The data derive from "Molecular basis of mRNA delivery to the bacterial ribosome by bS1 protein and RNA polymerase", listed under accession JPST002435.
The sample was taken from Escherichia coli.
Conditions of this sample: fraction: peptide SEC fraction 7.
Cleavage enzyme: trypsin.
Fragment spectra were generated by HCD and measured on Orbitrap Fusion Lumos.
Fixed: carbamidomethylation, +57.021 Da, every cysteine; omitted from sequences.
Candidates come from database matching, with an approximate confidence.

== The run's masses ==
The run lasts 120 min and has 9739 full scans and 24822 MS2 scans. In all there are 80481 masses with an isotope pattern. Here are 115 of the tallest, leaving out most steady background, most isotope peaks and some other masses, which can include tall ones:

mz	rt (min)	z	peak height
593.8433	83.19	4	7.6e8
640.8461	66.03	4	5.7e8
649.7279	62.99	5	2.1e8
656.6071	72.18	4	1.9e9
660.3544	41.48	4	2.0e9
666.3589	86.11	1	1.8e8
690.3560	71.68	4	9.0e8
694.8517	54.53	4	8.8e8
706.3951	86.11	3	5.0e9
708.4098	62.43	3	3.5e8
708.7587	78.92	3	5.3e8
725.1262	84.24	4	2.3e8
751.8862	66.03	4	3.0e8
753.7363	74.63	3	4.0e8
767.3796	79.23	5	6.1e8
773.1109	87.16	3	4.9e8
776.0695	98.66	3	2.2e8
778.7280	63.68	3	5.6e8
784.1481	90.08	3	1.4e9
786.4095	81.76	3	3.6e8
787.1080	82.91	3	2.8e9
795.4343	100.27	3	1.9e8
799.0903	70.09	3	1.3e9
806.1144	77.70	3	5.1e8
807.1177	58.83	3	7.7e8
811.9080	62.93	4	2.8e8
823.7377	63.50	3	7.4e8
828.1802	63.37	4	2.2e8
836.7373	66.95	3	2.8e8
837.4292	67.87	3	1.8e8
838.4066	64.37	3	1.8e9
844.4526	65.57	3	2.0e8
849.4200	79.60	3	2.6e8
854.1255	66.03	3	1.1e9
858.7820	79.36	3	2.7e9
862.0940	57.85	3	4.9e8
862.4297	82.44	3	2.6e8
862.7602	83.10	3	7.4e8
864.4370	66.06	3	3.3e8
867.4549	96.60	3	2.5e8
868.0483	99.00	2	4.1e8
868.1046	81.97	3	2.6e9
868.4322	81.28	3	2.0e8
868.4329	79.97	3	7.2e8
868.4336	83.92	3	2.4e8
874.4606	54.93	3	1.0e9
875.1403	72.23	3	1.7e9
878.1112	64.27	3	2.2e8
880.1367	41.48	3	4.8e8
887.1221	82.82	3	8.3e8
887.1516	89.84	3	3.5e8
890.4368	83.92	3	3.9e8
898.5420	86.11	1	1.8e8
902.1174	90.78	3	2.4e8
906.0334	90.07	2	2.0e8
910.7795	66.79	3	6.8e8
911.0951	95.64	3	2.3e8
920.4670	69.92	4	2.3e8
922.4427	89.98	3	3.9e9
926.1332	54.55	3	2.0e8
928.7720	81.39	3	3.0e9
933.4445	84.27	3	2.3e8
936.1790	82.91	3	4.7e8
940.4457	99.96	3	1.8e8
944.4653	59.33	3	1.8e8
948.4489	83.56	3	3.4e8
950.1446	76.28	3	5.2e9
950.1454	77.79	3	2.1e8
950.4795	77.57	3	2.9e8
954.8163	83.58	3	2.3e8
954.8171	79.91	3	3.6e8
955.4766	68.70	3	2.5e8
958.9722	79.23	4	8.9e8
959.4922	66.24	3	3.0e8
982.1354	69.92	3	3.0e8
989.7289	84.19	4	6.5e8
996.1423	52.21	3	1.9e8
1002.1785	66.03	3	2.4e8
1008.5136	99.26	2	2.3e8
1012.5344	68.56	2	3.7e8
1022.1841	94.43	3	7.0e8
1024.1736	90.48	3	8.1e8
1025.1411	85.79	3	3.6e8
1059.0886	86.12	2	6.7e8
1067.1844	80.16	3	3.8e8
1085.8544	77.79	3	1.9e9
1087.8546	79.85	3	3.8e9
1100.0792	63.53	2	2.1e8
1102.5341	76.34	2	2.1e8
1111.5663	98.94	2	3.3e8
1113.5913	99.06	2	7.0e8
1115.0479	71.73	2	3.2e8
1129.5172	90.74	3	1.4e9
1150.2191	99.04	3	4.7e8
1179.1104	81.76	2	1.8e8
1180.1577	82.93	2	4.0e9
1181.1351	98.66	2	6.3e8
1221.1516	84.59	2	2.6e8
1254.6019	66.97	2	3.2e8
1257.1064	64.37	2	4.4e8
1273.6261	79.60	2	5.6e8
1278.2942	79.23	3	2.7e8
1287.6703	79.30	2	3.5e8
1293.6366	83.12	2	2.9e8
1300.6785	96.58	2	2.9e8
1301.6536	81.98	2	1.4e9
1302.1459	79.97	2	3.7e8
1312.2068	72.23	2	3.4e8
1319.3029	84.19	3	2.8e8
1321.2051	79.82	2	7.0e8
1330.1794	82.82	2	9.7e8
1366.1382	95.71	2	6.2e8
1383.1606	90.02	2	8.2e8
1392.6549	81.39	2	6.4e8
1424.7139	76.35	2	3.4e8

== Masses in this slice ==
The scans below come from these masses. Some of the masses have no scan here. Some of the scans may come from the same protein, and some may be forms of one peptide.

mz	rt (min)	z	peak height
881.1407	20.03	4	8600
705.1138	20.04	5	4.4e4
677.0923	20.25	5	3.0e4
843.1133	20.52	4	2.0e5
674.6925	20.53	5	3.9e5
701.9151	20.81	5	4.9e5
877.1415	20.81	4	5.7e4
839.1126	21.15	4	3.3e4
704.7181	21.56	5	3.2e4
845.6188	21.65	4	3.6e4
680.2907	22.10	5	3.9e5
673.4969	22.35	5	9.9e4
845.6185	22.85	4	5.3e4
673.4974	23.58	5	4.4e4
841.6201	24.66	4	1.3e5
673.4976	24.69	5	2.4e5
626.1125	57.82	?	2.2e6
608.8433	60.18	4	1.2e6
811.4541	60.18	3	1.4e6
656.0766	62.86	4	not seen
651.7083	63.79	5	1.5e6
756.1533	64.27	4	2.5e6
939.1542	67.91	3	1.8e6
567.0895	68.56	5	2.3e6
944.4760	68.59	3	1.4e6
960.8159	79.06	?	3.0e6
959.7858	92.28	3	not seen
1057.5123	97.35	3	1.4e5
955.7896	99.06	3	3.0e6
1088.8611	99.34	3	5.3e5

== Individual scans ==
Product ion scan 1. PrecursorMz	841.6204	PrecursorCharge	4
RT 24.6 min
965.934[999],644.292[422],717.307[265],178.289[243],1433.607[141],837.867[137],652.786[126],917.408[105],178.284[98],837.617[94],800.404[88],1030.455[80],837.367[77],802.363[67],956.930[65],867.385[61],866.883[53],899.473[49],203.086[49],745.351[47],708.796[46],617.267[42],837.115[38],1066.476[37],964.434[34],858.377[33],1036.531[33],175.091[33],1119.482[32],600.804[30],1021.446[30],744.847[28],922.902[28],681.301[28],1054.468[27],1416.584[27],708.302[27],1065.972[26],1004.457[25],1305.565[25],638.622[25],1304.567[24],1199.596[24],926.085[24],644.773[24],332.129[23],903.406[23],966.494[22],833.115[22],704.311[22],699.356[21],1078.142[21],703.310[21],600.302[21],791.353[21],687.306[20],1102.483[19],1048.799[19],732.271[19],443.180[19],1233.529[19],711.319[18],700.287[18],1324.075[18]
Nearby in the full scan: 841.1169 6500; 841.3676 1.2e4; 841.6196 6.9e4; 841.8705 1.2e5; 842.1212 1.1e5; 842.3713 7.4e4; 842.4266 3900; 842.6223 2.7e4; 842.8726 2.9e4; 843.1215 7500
Likeliest peptide: MAEE(me)NKWTDNAEPTEDSSDYHVTTSQHAR (0.70) or MAEENK(me)WTDNAEPTEDSSDYHVTTSQHAR (0.10) or MAE(me)ENKWTDNAEPTEDSSDYHVTTSQHAR (0.05)
From: Translation initiation factor IF-2 (infB, P0A706)
Fragment assignments under the best match: 175.091: a2 | 203.086: b2 | 332.129: b3 | 443.180: int PTED | 600.302: y10++ | 600.804: y10++ isotope | 617.267: b10++ | 644.292: y17+++ | 652.786: b11++ | 687.306: y18+++ | 699.356: y6 | 708.302: b12-H2O++ | 708.796: b12-NH3++ | 717.307: b12++ | 744.847: y13++ | 745.351: y13++ isotope | 800.404: y7 | 802.363: y14++ | 837.115: prec-H2O++++ | 837.367: prec-NH3++++ | 837.617: prec-NH3++++ isotope | 837.867: prec-NH3++++ 2nd isotope | 858.377: y15-NH3++ | 866.883: y15++ | 867.385: y15++ isotope | 899.473: y8 | 903.406: b7 | 917.408: y16++ | 956.930: y17-H2O++ | 965.934: y17++ | 1004.457: b8 | 1021.446: y18-H2O++ | 1030.455: y18++ | 1036.531: y9 | 1054.468: y27+++ | 1065.972: y19++ | 1066.476: y19++ isotope | 1078.142: y28+++ | 1119.482: b9 | 1199.596: y10 | 1233.529: b10 | 1304.567: b11 | 1305.565: b11 isotope | 1324.075: y23++ | 1416.584: b12-NH3 | 1433.607: b12

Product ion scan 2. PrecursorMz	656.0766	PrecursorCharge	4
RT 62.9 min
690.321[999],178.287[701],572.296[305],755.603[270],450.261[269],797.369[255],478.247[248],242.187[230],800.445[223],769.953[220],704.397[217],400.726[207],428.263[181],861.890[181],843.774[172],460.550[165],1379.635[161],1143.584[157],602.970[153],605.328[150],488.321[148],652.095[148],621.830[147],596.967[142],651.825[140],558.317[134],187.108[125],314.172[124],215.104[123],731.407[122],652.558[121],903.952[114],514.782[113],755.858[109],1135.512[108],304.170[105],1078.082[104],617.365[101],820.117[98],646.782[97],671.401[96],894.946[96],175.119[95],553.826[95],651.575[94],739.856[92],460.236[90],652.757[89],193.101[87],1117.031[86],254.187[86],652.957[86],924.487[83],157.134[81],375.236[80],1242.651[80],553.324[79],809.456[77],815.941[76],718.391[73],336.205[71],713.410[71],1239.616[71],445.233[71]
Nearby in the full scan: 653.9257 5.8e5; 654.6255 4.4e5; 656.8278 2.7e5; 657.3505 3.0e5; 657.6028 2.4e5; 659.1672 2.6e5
Likeliest peptide: GIHHILEVEDVPFTDMHDIFEK (0.90)
From: tRNA sulfurtransferase (thiI, P77718)
Fragment assignments: 187.108: int DV-CO | 215.104: int DV | 336.205: b6++ | 400.726: b7++ | 445.233: b4 | 450.261: b8++ | 460.550: y11+++ | 514.782: b9++ | 558.317: b5 | 572.296: b10++ | 621.830: b11++ | 651.575: prec-H2O++++ | 651.825: prec-NH3++++ | 671.401: b6 | 690.321: y11++ | 739.856: y12++ | 797.369: y13++ | 800.445: b7 | 861.890: y14++ | 1135.512: y9 | 1143.584: b10 | 1242.651: b11 | 1379.635: y11

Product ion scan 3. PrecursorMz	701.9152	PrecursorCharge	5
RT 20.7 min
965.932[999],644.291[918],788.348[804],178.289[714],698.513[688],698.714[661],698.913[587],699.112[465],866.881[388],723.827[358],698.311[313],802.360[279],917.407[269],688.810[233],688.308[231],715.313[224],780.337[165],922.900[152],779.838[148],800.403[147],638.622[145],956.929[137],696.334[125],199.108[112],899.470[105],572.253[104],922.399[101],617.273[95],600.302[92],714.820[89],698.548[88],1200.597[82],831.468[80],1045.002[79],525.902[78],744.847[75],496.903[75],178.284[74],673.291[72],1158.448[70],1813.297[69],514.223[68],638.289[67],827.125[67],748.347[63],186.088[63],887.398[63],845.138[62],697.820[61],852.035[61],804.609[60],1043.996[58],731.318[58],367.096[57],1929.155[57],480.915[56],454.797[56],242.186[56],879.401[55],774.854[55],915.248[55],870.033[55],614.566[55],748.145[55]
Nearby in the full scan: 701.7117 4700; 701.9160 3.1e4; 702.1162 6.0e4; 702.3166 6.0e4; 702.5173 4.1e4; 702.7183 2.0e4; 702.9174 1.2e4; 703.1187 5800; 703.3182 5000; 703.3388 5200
Likeliest peptide: RMAEENKWTDNAEPTEDSSDYHVTTSQHAR (0.90)
From: Translation initiation factor IF-2 (infB, P0A706)
Fragment assignments: 186.088: int NA | 199.108: int PT | 496.903: y13+++ | 525.902: b13+++ | 600.302: y10++ | 617.273: b5 | 644.291: y17+++ | 673.291: b17+++ | 688.308: b11++ | 688.810: b11++ isotope | 698.311: prec-H2O^5 | 698.513: prec-NH3^5 | 698.714: prec-NH3^5 isotope | 698.913: prec-NH3^5 2nd isotope | 699.112: prec-NH3^5 3rd isotope | 714.820: b12-H2O++ | 715.313: b12-NH3++ | 723.827: b12++ | 731.318: b6 | 744.847: y13++ | 779.838: b13-NH3++ | 780.337: b13-NH3++ isotope | 788.348: b13++ | 800.403: y7 | 802.360: y14++ | 866.881: y15++ | 887.398: b15++ | 899.470: y8 | 917.407: y16++ | 956.929: y17-H2O++ | 965.932: y17++

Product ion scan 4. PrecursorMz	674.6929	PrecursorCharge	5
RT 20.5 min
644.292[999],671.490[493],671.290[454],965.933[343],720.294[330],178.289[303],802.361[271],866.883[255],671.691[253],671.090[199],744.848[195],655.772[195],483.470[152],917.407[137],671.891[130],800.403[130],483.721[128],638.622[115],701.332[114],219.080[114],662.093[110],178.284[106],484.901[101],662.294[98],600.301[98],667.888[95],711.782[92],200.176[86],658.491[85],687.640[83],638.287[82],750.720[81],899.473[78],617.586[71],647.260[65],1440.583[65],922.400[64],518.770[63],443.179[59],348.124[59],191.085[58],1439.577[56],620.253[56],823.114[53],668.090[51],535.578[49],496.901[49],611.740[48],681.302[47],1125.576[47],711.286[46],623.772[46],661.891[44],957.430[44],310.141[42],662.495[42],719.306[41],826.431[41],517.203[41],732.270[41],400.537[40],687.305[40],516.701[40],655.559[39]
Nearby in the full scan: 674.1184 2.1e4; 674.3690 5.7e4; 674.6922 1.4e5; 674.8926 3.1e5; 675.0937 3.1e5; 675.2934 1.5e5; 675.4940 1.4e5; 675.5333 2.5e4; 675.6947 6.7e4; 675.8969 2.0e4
Relative to scan 3, the neutral mass is about 136.11 Da lighter. Recurring here: scan 3's y10++, y13++, y13+++, y14++, y15++, y16++, y17++ and y17+++. Moved by the same mass, divided by the ion's charge: scan 3's b11++ to 620.253 (b10++ here), b12++ to 655.772 (b11++ here), b13++ to 720.294 (b12++ here).
Likeliest peptide: M(ox)AEENKW(kyn)TDNAEPTEDSSDYHVTTSQHAR (0.85)
From: Translation initiation factor IF-2 (infB, P0A706)
Fragment assignments: 191.085: a2 | 219.080: b2 | 348.124: b3 | 400.537: y10+++ | 443.179: int PTED | 496.901: y13+++ | 518.770: y9++ | 600.301: y10++ | 611.740: b10-NH3++ | 620.253: b10++ | 644.292: y17+++ | 647.260: b11-NH3++ | 655.772: b11++ | 661.891: prec-CH4SO^5 | 662.093: prec-CH4SO^5 isotope | 662.294: prec-CH4SO^5 2nd isotope | 662.495: prec-CH4SO^5 3rd isotope | 671.090: prec-H2O^5 | 671.290: prec-NH3^5 | 671.490: prec-NH3^5 isotope | 671.691: prec-NH3^5 2nd isotope | 671.891: prec-NH3^5 3rd isotope | 687.305: y18+++ | 687.640: y18+++ isotope | 701.332: y12++ | 711.286: b12-H2O++ | 711.782: b12-NH3++ | 719.306: b6 | 720.294: b12++ | 744.848: y13++ | 800.403: y7 | 802.361: y14++ | 866.883: y15++ | 899.473: y8 | 917.407: y16++ | 965.933: y17++ | 1439.577: b12 | 1440.583: b12 isotope

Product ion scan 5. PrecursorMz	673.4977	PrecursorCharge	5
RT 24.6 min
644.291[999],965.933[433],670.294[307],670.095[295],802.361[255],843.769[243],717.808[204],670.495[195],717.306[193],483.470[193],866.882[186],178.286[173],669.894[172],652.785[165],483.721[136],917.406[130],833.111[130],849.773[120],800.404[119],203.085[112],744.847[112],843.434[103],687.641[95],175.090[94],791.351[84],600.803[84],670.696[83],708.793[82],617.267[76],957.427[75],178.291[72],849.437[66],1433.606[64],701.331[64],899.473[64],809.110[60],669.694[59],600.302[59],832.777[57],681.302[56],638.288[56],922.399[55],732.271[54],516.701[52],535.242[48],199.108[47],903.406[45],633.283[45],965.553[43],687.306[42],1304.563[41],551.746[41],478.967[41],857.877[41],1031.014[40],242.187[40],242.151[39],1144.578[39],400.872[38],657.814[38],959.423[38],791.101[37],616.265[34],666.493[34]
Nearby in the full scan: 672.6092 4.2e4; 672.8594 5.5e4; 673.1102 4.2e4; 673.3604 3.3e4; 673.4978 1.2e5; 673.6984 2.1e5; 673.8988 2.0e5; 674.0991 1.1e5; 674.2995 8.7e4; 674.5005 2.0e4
Likeliest peptide: MAE(me)ENKWTDNAEPTEDSSDYHVTTSQHAR (0.40) or MAEE(me)NKWTDNAEPTEDSSDYHVTTSQHAR (0.40) or MAEENK(me)WTDNAEPTEDSSDYHVTTSQHAR (0.05)
From: Translation initiation factor IF-2 (infB, P0A706)
Fragment assignments under the best match: 175.090: a2 | 199.108: int PT | 203.085: b2 | 535.242: y14+++ | 600.302: y10++ | 600.803: y10++ isotope | 617.267: b10++ | 644.291: y17+++ | 652.785: b11++ | 657.814: y11++ | 669.894: prec-H2O^5 | 670.095: prec-NH3^5 | 670.294: prec-NH3^5 isotope | 670.495: prec-NH3^5 2nd isotope | 670.696: prec-NH3^5 3rd isotope | 687.306: y18+++ | 687.641: y18+++ isotope | 701.331: y12++ | 708.793: b12-NH3++ | 717.306: b12++ | 717.808: b12++ isotope | 744.847: y13++ | 800.404: y7 | 802.361: y14++ | 857.877: y15-H2O++ | 866.882: y15++ | 899.473: y8 | 903.406: b7 | 917.406: y16++ | 957.427: y17-NH3++ | 965.933: y17++ | 1304.563: b11 | 1433.606: b12

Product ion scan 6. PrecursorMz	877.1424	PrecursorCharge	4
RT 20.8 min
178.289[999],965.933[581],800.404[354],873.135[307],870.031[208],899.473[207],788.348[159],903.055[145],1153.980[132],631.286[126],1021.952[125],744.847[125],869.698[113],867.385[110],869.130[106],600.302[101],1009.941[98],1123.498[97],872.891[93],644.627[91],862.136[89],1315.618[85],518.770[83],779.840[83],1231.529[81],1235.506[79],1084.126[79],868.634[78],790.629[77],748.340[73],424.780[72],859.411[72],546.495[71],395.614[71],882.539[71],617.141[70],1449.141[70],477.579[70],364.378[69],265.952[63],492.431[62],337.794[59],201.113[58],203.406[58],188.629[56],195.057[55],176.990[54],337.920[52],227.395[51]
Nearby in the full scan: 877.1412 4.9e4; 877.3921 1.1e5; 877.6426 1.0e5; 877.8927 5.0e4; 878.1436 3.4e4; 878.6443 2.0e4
Same neutral mass as scan 3, at another charge and at about the same time. The peaks in common include scan 3's b13++, y7, y8, y10++, y13++ and y17++.
Likeliest peptide: RMAEENKWTDNAEPTEDSSDYHVTTSQHAR (0.90)
From: Translation initiation factor IF-2 (infB, P0A706)
Fragment assignments: 518.770: y9++ | 600.302: y10++ | 631.286: b10++ | 744.847: y13++ | 779.840: b13-NH3++ | 788.348: b13++ | 800.404: y7 | 859.411: b7 | 869.698: b22+++ | 870.031: b22+++ isotope | 872.891: prec-NH3++++ | 873.135: prec-NH3++++ isotope | 899.473: y8 | 965.933: y17++ | 1153.980: b20++ | 1235.506: b21++

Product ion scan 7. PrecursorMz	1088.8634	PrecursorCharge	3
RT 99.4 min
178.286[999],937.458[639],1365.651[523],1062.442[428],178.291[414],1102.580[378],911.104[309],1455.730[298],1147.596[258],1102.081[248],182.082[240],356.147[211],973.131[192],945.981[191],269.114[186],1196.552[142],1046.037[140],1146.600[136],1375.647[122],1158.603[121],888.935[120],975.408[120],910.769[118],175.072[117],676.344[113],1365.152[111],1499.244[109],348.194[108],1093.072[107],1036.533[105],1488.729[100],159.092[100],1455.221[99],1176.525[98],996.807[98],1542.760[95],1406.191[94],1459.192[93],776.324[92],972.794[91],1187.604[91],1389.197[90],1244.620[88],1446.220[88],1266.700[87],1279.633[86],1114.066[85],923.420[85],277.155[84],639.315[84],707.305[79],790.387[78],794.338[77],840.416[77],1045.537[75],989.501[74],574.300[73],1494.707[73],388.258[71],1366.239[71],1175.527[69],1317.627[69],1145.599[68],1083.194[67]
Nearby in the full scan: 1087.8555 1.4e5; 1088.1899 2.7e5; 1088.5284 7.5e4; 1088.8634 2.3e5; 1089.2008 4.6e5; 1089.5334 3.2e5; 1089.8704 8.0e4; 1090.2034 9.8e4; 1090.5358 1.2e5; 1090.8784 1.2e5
Likeliest peptide: GRYEGIGGFPIGTQEDVLSLISGGFDSGVSSY (0.90)
From: tRNA sulfurtransferase (thiI, P77718)
Fragment assignments: 182.082: y1 | 269.114: y2 | 356.147: y3 | 574.300: b11++ | 676.344: b6 | 790.387: b8 | 888.935: b17++ | 937.458: b9 | 975.408: y10 | 1036.533: b20-H2O++ | 1045.537: b20++ | 1046.037: b20++ isotope | 1062.442: y11 | 1083.194: prec-NH3+++ | 1093.072: b21-H2O++ | 1102.081: b21++ | 1102.580: b21++ isotope | 1145.599: b22++ | 1147.596: b11 | 1175.527: y12 | 1176.525: y12 isotope | 1375.647: y14 | 1446.220: b29-H2O++ | 1455.221: b29++ | 1455.730: b29++ isotope | 1488.729: y15

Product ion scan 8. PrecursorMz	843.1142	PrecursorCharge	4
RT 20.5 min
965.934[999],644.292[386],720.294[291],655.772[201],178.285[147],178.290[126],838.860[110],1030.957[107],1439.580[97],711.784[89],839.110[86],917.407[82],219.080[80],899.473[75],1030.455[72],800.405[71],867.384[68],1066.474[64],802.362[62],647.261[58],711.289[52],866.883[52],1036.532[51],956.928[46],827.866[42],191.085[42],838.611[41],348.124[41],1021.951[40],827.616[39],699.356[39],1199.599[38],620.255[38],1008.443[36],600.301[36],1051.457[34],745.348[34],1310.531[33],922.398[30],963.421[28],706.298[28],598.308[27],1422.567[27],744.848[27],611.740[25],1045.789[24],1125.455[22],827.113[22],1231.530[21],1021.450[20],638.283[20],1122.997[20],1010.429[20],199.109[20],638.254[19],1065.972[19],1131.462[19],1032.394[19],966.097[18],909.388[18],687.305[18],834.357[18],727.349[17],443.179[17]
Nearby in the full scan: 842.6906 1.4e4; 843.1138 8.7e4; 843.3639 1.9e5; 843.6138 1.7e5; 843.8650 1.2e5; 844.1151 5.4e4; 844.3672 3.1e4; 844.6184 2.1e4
The same neutral mass as scan 4, in a different charge state and at about the same time. The peaks in common include that scan's y10++, y13++, y14++, y15++, y16++, y17++, y17+++ and y18+++.
Likeliest peptide: M(ox)AEENKW(kyn)TDNAEPTEDSSDYHVTTSQHAR (0.85)
From: Translation initiation factor IF-2 (infB, P0A706)
Fragment assignments: 191.085: a2 | 199.109: int PT | 219.080: b2 | 348.124: b3 | 443.179: int PTED | 598.308: y5 | 600.301: y10++ | 611.740: b10-NH3++ | 620.255: b10++ | 644.292: y17+++ | 647.261: b11-NH3++ | 655.772: b11++ | 687.305: y18+++ | 699.356: y6 | 711.289: b12-H2O++ | 711.784: b12-NH3++ | 720.294: b12++ | 744.848: y13++ | 745.348: y13++ isotope | 800.405: y7 | 802.362: y14++ | 827.113: prec-CH4SO++++ | 838.611: prec-H2O++++ | 838.860: prec-NH3++++ | 839.110: prec-NH3++++ isotope | 866.883: y15++ | 867.384: y15++ isotope | 899.473: y8 | 909.388: b7 | 917.407: y16++ | 956.928: y17-H2O++ | 965.934: y17++ | 1010.429: b8 | 1021.450: y18-H2O++ | 1021.951: y18-NH3++ | 1030.455: y18++ | 1030.957: y18++ isotope | 1036.532: y9 | 1065.972: y19++ | 1122.997: y20++ | 1125.455: b9 | 1199.599: y10 | 1310.531: b11 | 1439.580: b12

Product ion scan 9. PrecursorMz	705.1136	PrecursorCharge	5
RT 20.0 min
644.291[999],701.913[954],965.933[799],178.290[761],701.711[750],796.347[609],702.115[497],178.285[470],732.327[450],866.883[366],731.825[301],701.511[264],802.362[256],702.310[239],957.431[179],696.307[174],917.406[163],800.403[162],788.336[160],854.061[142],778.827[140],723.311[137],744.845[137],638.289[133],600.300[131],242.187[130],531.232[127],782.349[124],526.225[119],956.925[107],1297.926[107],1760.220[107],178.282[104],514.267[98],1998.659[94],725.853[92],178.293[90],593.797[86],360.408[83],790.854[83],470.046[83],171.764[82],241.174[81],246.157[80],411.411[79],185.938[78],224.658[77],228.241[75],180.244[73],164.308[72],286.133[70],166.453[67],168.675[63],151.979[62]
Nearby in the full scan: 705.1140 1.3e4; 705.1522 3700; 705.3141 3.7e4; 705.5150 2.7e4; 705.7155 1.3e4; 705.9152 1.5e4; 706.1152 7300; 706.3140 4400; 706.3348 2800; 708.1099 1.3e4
Against scan 6, this peptide measures about 15.99 Da heavier. Recurring here: scan 6's y7, y10++, y13++ and y17++. Shifted by that mass, divided by the ion's charge: scan 6's b13++ to 796.347.
Likeliest peptide: RM(ox)AEENKWTDNAEPTEDSSDYHVTTSQHAR (0.90)
From: Translation initiation factor IF-2 (infB, P0A706)
Fragment assignments: 246.157: y2 | 286.133: b2-H2O | 531.232: b13+++ | 600.300: y10++ | 644.291: y17+++ | 696.307: b11++ | 701.511: prec-H2O^5 | 701.711: prec-NH3^5 | 701.913: prec-NH3^5 isotope | 702.115: prec-NH3^5 2nd isotope | 702.310: prec-NH3^5 3rd isotope | 723.311: b12-NH3++ | 731.825: b12++ | 732.327: b12++ isotope | 744.845: y13++ | 796.347: b13++ | 800.403: y7 | 802.362: y14++ | 866.883: y15++ | 917.406: y16++ | 956.925: y17-H2O++ | 957.431: y17-H2O++ isotope | 965.933: y17++

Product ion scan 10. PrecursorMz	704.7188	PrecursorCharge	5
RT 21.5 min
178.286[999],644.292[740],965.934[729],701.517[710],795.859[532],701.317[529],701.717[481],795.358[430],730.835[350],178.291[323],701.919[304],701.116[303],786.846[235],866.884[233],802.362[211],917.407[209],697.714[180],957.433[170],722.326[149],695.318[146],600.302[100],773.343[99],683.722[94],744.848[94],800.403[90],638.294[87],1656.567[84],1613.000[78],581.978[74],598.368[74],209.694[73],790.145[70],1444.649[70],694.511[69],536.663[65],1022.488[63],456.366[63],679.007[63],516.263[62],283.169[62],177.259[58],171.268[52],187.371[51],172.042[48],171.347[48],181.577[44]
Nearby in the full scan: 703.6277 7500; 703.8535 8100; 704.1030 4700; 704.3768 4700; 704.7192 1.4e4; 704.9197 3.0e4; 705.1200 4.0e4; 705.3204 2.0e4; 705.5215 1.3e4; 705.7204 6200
Likeliest peptide: RMAE(me)ENKWTDNAEPTEDSSDYHVTTSQHAR (0.10) or RMAEE(me)NKWTDNAEPTEDSSDYHVTTSQHAR (0.10) or R(me)MAEENKWTDNAEPTEDSSDYHVTTSQHAR (0.05) or RMAEENKWTD(me)NAEPTEDSSDYHVTTSQHAR (0.05)
From: Translation initiation factor IF-2 (infB, P0A706), if the peptide is right
Fragment assignments under the best match: 600.302: y10++ | 638.294: b10++ | 644.292: y17+++ | 695.318: b11++ | 701.116: prec-H2O^5 | 701.317: prec-H2O^5 isotope | 701.517: prec-H2O^5 2nd isotope | 701.717: prec-H2O^5 3rd isotope | 722.326: b12-NH3++ | 730.835: b12++ | 744.848: y13++ | 786.846: b13-NH3++ | 795.358: b13++ | 795.859: b13++ isotope | 800.403: y7 | 802.362: y14++ | 866.884: y15++ | 917.407: y16++ | 965.934: y17++

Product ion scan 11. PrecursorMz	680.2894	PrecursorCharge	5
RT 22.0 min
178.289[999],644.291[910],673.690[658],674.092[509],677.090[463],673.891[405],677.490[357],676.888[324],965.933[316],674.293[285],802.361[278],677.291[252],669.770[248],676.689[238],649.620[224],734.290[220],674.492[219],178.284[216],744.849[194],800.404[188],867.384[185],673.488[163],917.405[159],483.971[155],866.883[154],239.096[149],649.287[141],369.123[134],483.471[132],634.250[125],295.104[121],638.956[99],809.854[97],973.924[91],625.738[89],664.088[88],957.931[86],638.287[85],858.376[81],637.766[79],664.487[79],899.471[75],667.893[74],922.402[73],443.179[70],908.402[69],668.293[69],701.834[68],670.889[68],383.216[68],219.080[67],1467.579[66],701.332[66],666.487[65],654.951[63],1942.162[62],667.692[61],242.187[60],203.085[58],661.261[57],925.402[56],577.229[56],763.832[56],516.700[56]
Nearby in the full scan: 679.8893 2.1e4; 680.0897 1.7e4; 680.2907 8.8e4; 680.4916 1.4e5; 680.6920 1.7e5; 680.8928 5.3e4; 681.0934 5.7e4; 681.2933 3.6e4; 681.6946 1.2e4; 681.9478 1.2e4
Likeliest peptide: M(ox)AEENKW(diox)TDNAEPTEDSSDYHVTTSQHAR (0.35)
From: Translation initiation factor IF-2 (infB, P0A706), if the peptide is right
Fragment assignments: 219.080: b2 | 383.216: y3 | 443.179: int PTED | 577.229: b9++ | 625.738: b10-NH3++ | 634.250: b10++ | 644.291: y17+++ | 661.261: b11-NH3++ | 669.770: b11++ | 676.689: prec-H2O^5 | 676.888: prec-NH3^5 | 677.090: prec-NH3^5 isotope | 677.291: prec-NH3^5 2nd isotope | 677.490: prec-NH3^5 3rd isotope | 701.332: y12++ | 701.834: y12++ isotope | 734.290: b12++ | 744.849: y13++ | 800.404: y7 | 802.361: y14++ | 858.376: y15-NH3++ | 866.883: y15++ | 867.384: y15++ isotope | 899.471: y8 | 908.402: y16-H2O++ | 917.405: y16++ | 965.933: y17++ | 1467.579: b12

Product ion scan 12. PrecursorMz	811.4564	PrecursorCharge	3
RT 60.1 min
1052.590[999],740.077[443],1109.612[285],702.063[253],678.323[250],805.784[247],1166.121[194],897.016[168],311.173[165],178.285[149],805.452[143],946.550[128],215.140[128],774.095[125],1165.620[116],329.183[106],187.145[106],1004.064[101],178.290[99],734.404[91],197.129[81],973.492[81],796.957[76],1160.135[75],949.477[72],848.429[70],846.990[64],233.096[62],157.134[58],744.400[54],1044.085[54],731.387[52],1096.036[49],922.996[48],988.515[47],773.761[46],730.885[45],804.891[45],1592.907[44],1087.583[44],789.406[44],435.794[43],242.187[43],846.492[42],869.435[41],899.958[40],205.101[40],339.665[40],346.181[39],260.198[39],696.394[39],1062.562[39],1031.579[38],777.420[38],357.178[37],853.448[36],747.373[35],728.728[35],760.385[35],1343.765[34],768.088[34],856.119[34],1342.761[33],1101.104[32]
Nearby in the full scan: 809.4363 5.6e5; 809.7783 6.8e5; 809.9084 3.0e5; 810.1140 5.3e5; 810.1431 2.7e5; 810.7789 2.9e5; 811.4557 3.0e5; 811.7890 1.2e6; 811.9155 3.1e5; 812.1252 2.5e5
Likeliest peptide: LTNPDVTVHLEVEDDRLLLIK (0.99)
From: tRNA sulfurtransferase (thiI, P77718)
Fragment assignments: 187.145: y3++ | 197.129: b2-H2O | 215.140: b2 | 242.187: y2-H2O | 260.198: y2 | 311.173: b3-H2O | 329.183: b3 | 435.794: y7++ | 702.063: y18+++ | 740.077: y19+++ | 773.761: y20+++ | 774.095: y20+++ isotope | 796.957: y13++ | 805.452: prec-H2O+++ | 805.784: prec-NH3+++ | 846.492: y14++ | 846.990: y14++ isotope | 897.016: y15++ | 946.550: y16++ | 1004.064: y17++ | 1044.085: y18-NH3++ | 1052.590: y18++ | 1101.104: y19-NH3++ | 1109.612: y19++ | 1160.135: y20++ | 1342.761: y11 | 1343.765: y11 isotope | 1592.907: y13

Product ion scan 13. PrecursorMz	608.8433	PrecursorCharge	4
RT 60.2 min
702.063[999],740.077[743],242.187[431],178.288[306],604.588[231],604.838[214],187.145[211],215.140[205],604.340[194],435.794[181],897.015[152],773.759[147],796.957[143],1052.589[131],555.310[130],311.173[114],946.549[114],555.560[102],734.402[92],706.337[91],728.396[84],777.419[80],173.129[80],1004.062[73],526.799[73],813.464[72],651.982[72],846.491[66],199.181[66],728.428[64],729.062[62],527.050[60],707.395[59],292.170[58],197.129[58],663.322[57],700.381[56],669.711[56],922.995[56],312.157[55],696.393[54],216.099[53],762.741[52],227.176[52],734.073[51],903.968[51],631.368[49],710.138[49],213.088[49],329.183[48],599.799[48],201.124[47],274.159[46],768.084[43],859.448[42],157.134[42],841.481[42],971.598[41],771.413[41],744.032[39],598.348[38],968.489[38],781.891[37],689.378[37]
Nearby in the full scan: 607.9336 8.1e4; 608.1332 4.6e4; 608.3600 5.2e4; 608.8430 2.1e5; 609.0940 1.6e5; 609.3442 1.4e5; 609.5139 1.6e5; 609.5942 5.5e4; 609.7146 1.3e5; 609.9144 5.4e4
The same neutral mass as scan 12, at another charge and at about the same time. Recurring here: scan 12's y14++, y15++, y16++, y17++, y18++, y18+++, y19+++ and y20+++.
Likeliest peptide: LTNPDVTVHLEVEDDRLLLIK (0.99)
From: tRNA sulfurtransferase (thiI, P77718)
Fragment assignments: 173.129: int VT-CO | 187.145: y3++ | 197.129: b2-H2O | 199.181: int LL-CO | 201.124: int VT | 213.088: int PD | 215.140: b2 | 216.099: int TN | 227.176: int LL | 242.187: y2-H2O | 311.173: b3-H2O | 312.157: b3-NH3 | 329.183: b3 | 435.794: y7++ | 526.799: y18++++ | 527.050: y18++++ isotope | 555.310: y19++++ | 555.560: y19++++ isotope | 598.348: y15+++ | 604.340: prec-H2O++++ | 604.588: prec-NH3++++ | 604.838: prec-NH3++++ isotope | 631.368: y16+++ | 669.711: y17+++ | 702.063: y18+++ | 728.428: y12++ | 740.077: y19+++ | 773.759: y20+++ | 781.891: b14++ | 796.957: y13++ | 846.491: y14++ | 897.015: y15++ | 946.549: y16++ | 1004.062: y17++ | 1052.589: y18++

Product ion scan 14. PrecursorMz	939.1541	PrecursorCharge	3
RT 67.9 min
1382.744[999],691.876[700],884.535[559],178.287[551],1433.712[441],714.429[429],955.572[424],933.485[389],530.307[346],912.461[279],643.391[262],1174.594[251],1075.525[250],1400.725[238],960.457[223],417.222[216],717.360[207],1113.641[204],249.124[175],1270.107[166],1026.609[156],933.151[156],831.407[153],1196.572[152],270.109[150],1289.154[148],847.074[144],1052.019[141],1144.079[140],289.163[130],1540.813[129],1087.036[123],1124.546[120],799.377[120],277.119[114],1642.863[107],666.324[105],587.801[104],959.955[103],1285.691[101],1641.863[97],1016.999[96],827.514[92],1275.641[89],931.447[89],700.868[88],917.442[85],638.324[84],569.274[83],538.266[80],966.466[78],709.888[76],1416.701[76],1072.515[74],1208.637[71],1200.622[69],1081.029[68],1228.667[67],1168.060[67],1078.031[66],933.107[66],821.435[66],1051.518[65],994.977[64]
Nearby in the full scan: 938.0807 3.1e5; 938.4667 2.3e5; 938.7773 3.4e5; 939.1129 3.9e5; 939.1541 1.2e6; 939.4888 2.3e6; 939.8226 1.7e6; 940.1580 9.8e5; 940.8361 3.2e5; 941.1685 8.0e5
Likeliest peptide: SGAKPGDWIYVTGTPGDSAAGLAILQNR (0.99)
From: Thiamine-monophosphate kinase (thiL, Q8XE87)
Fragment assignments: 270.109: int PGD | 289.163: y2 | 417.222: y3 | 530.307: y4 | 538.266: b10++ | 569.274: int PGDWI | 587.801: b11++ | 638.324: b12++ | 643.391: y5 | 691.876: y14++ | 714.429: y6 | 717.360: b14++ | 799.377: b8 | 821.435: y17++ | 827.514: y7 | 884.535: y8 | 912.461: b9 | 933.151: prec-H2O+++ | 933.485: prec-NH3+++ | 955.572: y9 | 966.466: b20++ | 994.977: b21++ | 1026.609: y10 | 1051.518: b22++ | 1052.019: b22++ isotope | 1075.525: b10 | 1078.031: b23-H2O++ | 1087.036: b23++ | 1113.641: y11 | 1174.594: b11 | 1228.667: y12 | 1275.641: b12 | 1285.691: y13 | 1382.744: y14 | 1433.712: b14 | 1540.813: y16 | 1641.863: y17 | 1642.863: y17 isotope

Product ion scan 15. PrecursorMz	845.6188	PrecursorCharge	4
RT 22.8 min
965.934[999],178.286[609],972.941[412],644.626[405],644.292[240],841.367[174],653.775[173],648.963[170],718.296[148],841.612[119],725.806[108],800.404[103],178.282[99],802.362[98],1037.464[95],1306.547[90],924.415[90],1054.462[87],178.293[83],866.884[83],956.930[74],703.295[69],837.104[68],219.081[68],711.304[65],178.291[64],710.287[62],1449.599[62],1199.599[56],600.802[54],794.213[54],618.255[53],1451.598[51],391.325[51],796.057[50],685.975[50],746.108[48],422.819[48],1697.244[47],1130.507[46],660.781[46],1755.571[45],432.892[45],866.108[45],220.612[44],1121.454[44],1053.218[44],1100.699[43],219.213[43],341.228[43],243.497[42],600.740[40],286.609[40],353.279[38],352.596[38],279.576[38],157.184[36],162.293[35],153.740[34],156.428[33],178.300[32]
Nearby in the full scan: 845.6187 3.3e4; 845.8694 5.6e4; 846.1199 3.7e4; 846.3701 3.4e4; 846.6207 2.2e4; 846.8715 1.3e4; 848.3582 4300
Likeliest peptide: M(ox)AEENKWTDNAEPTE(me)DSSDYHVTTSQHAR (0.20) or M(ox)AEENKWTDNAE(me)PTEDSSDYHVTTSQHAR (0.15)
From: Translation initiation factor IF-2 (infB, P0A706), if the peptide is right
Fragment assignments under the best match: 219.081: b2 | 618.255: b10++ | 648.963: y17+++ | 653.775: b11++ | 718.296: b12++ | 800.404: y7 | 802.362: y14++ | 841.367: prec-NH3++++ | 841.612: prec-NH3++++ isotope | 924.415: y16++ | 972.941: y17++ | 1037.464: y18++ | 1054.462: y27+++ | 1121.454: b9 | 1199.599: y10 | 1306.547: b11

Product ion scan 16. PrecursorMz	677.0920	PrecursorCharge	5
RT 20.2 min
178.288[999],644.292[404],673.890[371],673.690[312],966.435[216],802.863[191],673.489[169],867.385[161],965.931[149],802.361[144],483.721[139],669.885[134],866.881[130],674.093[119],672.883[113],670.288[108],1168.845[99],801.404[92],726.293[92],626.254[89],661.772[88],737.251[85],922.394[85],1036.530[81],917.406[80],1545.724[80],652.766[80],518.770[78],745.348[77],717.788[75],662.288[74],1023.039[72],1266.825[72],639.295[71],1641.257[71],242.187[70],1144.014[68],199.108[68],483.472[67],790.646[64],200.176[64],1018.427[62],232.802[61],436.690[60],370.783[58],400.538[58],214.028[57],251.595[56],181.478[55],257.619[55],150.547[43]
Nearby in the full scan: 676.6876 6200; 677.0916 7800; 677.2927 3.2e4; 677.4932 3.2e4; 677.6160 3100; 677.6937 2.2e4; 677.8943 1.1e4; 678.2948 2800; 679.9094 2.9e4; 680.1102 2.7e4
Likeliest peptide: MAEENKW(diox)TDNAEPTEDSSDYHVTTSQHAR (0.30) or M(diox)AEENKWTDNAEPTEDSSDYHVTTSQHAR (0.05)
From: Translation initiation factor IF-2 (infB, P0A706), if the peptide is right
Fragment assignments under the best match: 400.538: y10+++ | 518.770: y9++ | 626.254: b10++ | 644.292: y17+++ | 652.766: b11-H2O++ | 661.772: b11++ | 673.489: prec-H2O^5 | 673.690: prec-NH3^5 | 673.890: prec-NH3^5 isotope | 674.093: prec-NH3^5 2nd isotope | 726.293: b12++ | 802.361: y14++ | 802.863: y14++ isotope | 866.881: y15++ | 867.385: y15++ isotope | 917.406: y16++ | 965.931: y17++ | 966.435: y17++ isotope | 1036.530: y9

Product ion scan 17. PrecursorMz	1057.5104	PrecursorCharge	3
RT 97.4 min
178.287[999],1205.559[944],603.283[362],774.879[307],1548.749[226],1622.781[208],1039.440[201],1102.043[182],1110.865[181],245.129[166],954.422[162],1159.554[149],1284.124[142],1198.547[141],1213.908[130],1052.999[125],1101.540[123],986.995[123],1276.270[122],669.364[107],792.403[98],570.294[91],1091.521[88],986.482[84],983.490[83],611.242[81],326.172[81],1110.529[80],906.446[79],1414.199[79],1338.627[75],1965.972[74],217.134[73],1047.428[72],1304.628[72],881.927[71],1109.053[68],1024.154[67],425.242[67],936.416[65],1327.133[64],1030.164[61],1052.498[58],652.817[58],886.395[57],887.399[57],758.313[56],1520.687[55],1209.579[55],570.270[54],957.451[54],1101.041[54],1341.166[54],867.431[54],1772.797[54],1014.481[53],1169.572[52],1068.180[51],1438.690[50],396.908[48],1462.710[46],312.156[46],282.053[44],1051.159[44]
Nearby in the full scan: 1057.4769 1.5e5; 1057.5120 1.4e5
Likeliest peptide: LQYTDEGFPFPIDVPFVPSDNPTGAYQR (0.90)
From: Evolved beta-galactosidase subunit alpha (ebgA, P06864)
Fragment assignments: 312.156: int DVP | 326.172: int PID | 425.242: int PIDV | 570.294: int PFPID | 603.283: y11++ | 652.817: y12++ | 669.364: int PFPIDV | 774.879: y14++ | 792.403: y7 | 881.927: y16++ | 906.446: y8 | 936.416: b8-H2O | 954.422: b8 | 986.995: y18++ | 1109.053: y20++ | 1198.547: b10 | 1205.559: y11 | 1304.628: y12 | 1548.749: y14 | 1622.781: b14 | 1965.972: b17

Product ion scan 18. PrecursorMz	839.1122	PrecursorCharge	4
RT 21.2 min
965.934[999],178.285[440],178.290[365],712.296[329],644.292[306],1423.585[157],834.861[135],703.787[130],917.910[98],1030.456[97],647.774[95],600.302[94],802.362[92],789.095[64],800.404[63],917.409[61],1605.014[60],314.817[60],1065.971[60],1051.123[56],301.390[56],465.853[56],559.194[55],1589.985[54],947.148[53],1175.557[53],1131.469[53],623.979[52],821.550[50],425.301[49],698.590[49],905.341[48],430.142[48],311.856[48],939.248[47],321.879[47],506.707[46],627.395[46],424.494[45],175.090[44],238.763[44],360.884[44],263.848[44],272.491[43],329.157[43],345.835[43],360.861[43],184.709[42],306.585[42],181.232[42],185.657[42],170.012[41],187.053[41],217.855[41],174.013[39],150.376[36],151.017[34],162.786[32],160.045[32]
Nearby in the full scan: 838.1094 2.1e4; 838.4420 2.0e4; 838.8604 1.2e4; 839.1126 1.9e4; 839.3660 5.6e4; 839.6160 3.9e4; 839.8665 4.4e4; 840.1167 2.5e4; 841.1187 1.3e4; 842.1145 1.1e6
Likeliest peptide: MAEENKW(kyn)TDNAEPTEDSSDYHVTTSQHAR (0.35)
From: Translation initiation factor IF-2 (infB, P0A706), if the peptide is right
Fragment assignments: 175.090: a2 | 600.302: y10++ | 644.292: y17+++ | 647.774: b11++ | 703.787: b12-NH3++ | 712.296: b12++ | 800.404: y7 | 802.362: y14++ | 834.861: prec-NH3++++ | 917.409: y16++ | 917.910: y16++ isotope | 965.934: y17++ | 1030.456: y18++ | 1051.123: y27+++ | 1065.971: y19++ | 1423.585: b12

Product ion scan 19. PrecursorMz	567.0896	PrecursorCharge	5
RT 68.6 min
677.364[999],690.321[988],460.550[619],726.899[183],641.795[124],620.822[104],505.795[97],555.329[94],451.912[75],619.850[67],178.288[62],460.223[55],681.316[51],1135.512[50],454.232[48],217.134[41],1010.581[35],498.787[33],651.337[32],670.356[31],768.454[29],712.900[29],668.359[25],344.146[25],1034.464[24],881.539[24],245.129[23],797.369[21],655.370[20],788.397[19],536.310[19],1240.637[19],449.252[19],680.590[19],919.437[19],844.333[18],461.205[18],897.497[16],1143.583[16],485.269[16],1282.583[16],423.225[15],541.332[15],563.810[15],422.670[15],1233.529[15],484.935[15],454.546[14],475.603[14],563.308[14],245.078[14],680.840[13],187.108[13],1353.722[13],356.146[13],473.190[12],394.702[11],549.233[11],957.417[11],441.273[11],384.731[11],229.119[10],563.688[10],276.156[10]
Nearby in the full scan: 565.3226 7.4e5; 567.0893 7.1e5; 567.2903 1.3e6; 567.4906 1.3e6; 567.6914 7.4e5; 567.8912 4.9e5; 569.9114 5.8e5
Compared with scan 2, this peptide measures about 210.13 Da heavier. Recurring here: scan 2's y9, y11++, y11+++ and y13++. Shifted by that mass, divided by the ion's charge: scan 2's b4 to 655.370 (b6 here), b5 to 768.454 (b7 here), b6 to 881.539 (b8 here), b6++ to 441.273 (b8++ here), b7 to 1010.581 (b9 here).
Likeliest peptide: IPGIHHILEVEDVPFTDMHDIFEK (0.99)
From: tRNA sulfurtransferase (thiI, P77718)
Fragment assignments: 217.134: int PF-CO | 229.119: int EV | 245.078: int ED | 245.129: int PF | 276.156: y2 | 344.146: int VED | 384.731: b7++ | 394.702: y6++ | 423.225: y3 | 441.273: b8++ | 451.912: b12+++ | 460.223: y7++ | 460.550: y11+++ | 461.205: int PFTD | 473.190: int EVED | 484.935: b13+++ | 485.269: b13+++ isotope | 505.795: b9++ | 536.310: y4 | 555.329: b10++ | 563.688: prec-NH3^5 | 619.850: b11++ | 641.795: y10++ | 651.337: y5 | 655.370: b6 | 668.359: b12-H2O++ | 677.364: b12++ | 681.316: y11-H2O++ | 690.321: y11++ | 726.899: b13++ | 768.454: b7 | 788.397: y6 | 797.369: y13++ | 881.539: b8 | 919.437: y7 | 1010.581: b9 | 1034.464: y8 | 1135.512: y9 | 1282.583: y10 | 1353.722: b12

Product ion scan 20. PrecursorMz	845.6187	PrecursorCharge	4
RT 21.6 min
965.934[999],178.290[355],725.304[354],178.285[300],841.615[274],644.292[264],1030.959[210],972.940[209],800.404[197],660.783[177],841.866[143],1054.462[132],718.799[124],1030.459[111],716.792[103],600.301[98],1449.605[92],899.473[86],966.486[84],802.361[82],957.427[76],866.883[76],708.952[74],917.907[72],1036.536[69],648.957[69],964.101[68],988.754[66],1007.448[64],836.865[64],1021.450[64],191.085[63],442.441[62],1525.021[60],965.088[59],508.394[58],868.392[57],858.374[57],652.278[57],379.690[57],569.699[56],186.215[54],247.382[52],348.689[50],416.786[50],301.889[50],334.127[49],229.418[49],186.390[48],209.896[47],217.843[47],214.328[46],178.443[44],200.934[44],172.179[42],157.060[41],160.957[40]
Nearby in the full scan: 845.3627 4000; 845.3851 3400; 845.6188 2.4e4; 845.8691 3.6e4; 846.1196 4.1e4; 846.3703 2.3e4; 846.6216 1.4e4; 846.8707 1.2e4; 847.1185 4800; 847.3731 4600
Likeliest peptide: M(ox)AE(me)ENKWTDNAEPTEDSSDYHVTTSQHAR (0.15) or M(ox)AEE(me)NKWTDNAEPTEDSSDYHVTTSQHAR (0.15) or M(ox)AEENKWTD(me)NAEPTEDSSDYHVTTSQHAR (0.05)
From: Translation initiation factor IF-2 (infB, P0A706), if the peptide is right
Fragment assignments under the best match: 191.085: a2 | 600.301: y10++ | 644.292: y17+++ | 660.783: b11++ | 716.792: b12-NH3++ | 725.304: b12++ | 800.404: y7 | 802.361: y14++ | 858.374: y15-NH3++ | 866.883: y15++ | 899.473: y8 | 957.427: y17-NH3++ | 965.934: y17++ | 1021.450: y18-H2O++ | 1030.459: y18++ | 1030.959: y18++ isotope | 1036.536: y9 | 1054.462: y27+++ | 1449.605: b12

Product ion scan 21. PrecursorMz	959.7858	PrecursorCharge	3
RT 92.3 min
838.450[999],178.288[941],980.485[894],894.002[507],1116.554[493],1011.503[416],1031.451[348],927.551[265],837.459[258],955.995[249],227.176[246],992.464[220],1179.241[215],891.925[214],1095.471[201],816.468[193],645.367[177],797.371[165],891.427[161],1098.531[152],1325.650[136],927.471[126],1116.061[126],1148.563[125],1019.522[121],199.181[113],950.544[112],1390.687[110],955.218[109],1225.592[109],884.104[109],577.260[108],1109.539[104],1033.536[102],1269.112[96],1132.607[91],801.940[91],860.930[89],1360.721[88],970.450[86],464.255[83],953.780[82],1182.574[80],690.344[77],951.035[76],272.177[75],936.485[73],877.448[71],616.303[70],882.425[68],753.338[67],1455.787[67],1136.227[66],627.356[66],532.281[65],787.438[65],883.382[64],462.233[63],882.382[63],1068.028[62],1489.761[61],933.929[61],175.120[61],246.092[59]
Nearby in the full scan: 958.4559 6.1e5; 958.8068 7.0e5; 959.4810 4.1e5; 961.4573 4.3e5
Likeliest peptide: LMEEISYDASDLSGQNITIDADYVSK (0.60)
From: ATP-dependent protease ATPase subunit HslU (hslU, P0A6H6), if the peptide is right
Fragment assignments: 616.303: b5 | 797.371: y7 | 860.930: y16-H2O++ | 953.780: prec-H2O+++ | 1011.503: y9

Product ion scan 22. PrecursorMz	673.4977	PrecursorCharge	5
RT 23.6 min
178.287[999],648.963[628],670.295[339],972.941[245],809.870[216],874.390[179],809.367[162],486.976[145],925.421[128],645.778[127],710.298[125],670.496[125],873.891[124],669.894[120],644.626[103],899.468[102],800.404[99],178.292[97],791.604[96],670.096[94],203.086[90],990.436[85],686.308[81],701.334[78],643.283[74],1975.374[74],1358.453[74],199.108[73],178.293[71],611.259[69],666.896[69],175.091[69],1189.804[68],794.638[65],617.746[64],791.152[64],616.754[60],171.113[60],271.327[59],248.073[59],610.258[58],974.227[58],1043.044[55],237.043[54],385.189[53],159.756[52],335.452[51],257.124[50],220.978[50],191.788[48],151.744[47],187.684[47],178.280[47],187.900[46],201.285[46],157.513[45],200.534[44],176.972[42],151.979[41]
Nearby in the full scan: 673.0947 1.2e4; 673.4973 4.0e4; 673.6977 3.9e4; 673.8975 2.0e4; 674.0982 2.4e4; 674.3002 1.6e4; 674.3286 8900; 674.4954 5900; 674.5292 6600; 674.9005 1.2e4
Likeliest peptide: unassigned

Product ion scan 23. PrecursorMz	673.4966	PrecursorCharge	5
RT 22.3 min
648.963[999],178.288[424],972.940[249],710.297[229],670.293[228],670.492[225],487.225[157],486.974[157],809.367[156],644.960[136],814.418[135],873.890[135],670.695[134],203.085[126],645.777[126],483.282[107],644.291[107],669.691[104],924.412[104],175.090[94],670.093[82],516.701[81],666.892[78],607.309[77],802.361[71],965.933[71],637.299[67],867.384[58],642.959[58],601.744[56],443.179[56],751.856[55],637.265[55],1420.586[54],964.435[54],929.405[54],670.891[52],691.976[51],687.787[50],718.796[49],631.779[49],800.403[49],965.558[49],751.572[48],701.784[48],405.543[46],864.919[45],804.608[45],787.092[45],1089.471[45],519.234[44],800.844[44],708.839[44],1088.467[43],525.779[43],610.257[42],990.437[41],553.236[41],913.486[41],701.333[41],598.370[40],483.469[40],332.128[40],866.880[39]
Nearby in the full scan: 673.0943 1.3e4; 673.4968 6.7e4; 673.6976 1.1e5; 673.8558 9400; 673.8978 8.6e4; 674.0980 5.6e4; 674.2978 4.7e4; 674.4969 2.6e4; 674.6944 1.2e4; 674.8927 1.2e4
Likeliest peptide: MAEENKWTDNAEPTEDSSDYHVTTSQHAR(me) (0.80)
From: Translation initiation factor IF-2 (infB, P0A706), if the peptide is right
Fragment assignments: 175.090: a2 | 203.085: b2 | 332.128: b3 | 443.179: int PTED | 525.779: y9++ | 553.236: b9++ | 601.744: b10-NH3++ | 607.309: y10++ | 610.257: b10++ | 637.265: b11-NH3++ | 645.777: b11++ | 648.963: y17+++ | 670.093: prec-NH3^5 | 670.293: prec-NH3^5 isotope | 670.492: prec-NH3^5 2nd isotope | 670.695: prec-NH3^5 3rd isotope | 691.976: y18+++ | 701.784: b12-NH3++ | 710.297: b12++ | 751.856: y13++ | 809.367: y14++ | 814.418: y7 | 873.890: y15++ | 913.486: y8 | 924.412: y16++ | 964.435: y17-NH3++ | 972.940: y17++ | 990.437: b8

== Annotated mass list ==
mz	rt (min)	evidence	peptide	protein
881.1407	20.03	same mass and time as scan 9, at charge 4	RM(ox)AEENKWTDNAEPTEDSSDYHVTTSQHAR	infB
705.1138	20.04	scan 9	RM(ox)AEENKWTDNAEPTEDSSDYHVTTSQHAR	infB
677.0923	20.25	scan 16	MAEENKW(diox)TDNAEPTEDSSDYHVTTSQHAR (only a guess)	infB, if the peptide is right
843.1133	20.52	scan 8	M(ox)AEENKW(kyn)TDNAEPTEDSSDYHVTTSQHAR	infB
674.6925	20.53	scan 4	M(ox)AEENKW(kyn)TDNAEPTEDSSDYHVTTSQHAR	infB
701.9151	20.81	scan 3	RMAEENKWTDNAEPTEDSSDYHVTTSQHAR	infB
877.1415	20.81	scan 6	RMAEENKWTDNAEPTEDSSDYHVTTSQHAR	infB
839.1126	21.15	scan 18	MAEENKW(kyn)TDNAEPTEDSSDYHVTTSQHAR (only a guess)	infB, if the peptide is right
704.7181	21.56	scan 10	RMAE(me)ENKWTDNAEPTEDSSDYHVTTSQHAR (only a guess)	infB, if the peptide is right
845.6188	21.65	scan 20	M(ox)AE(me)ENKWTDNAEPTEDSSDYHVTTSQHAR (only a guess)	infB, if the peptide is right
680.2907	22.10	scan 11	M(ox)AEENKW(diox)TDNAEPTEDSSDYHVTTSQHAR (only a guess)	infB, if the peptide is right
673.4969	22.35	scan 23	MAEENKWTDNAEPTEDSSDYHVTTSQHAR(me) (uncertain)	infB, if the peptide is right
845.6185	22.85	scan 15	M(ox)AEENKWTDNAEPTE(me)DSSDYHVTTSQHAR (only a guess)	infB, if the peptide is right
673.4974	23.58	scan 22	unlabelled	-
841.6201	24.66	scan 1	MAEE(me)NKWTDNAEPTEDSSDYHVTTSQHAR (site uncertain)	infB
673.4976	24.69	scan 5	MAE(me)ENKWTDNAEPTEDSSDYHVTTSQHAR (site uncertain)	infB
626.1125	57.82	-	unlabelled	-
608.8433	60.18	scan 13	LTNPDVTVHLEVEDDRLLLIK	thiI
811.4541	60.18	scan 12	LTNPDVTVHLEVEDDRLLLIK	thiI
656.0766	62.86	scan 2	GIHHILEVEDVPFTDMHDIFEK	thiI
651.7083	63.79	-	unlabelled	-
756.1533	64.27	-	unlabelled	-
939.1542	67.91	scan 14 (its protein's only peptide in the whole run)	SGAKPGDWIYVTGTPGDSAAGLAILQNR	thiL (rests on one peptide)
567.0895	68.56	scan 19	IPGIHHILEVEDVPFTDMHDIFEK	thiI
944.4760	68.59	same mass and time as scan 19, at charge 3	IPGIHHILEVEDVPFTDMHDIFEK	thiI
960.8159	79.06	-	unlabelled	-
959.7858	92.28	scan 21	LMEEISYDASDLSGQNITIDADYVSK (uncertain)	hslU, if the peptide is right
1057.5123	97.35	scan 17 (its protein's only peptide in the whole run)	LQYTDEGFPFPIDVPFVPSDNPTGAYQR	ebgA (rests on one peptide)
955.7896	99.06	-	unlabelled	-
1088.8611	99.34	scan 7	GRYEGIGGFPIGTQEDVLSLISGGFDSGVSSY	thiI

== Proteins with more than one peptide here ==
- Scans 1, 3, 4, 5, 6, 8 and 9: 2 peptides of Translation initiation factor IF-2 (infB, P0A706). These scans cover residues 208-237 of its 890 residues. Scans 10, 11, 15, 16, 18, 20 and 23 may belong here too.
- Scans 2, 7, 12, 13 and 19: 4 peptides of tRNA sulfurtransferase (thiI, P77718). These scans cover residues 70-93 and 143-195 of its 482 residues.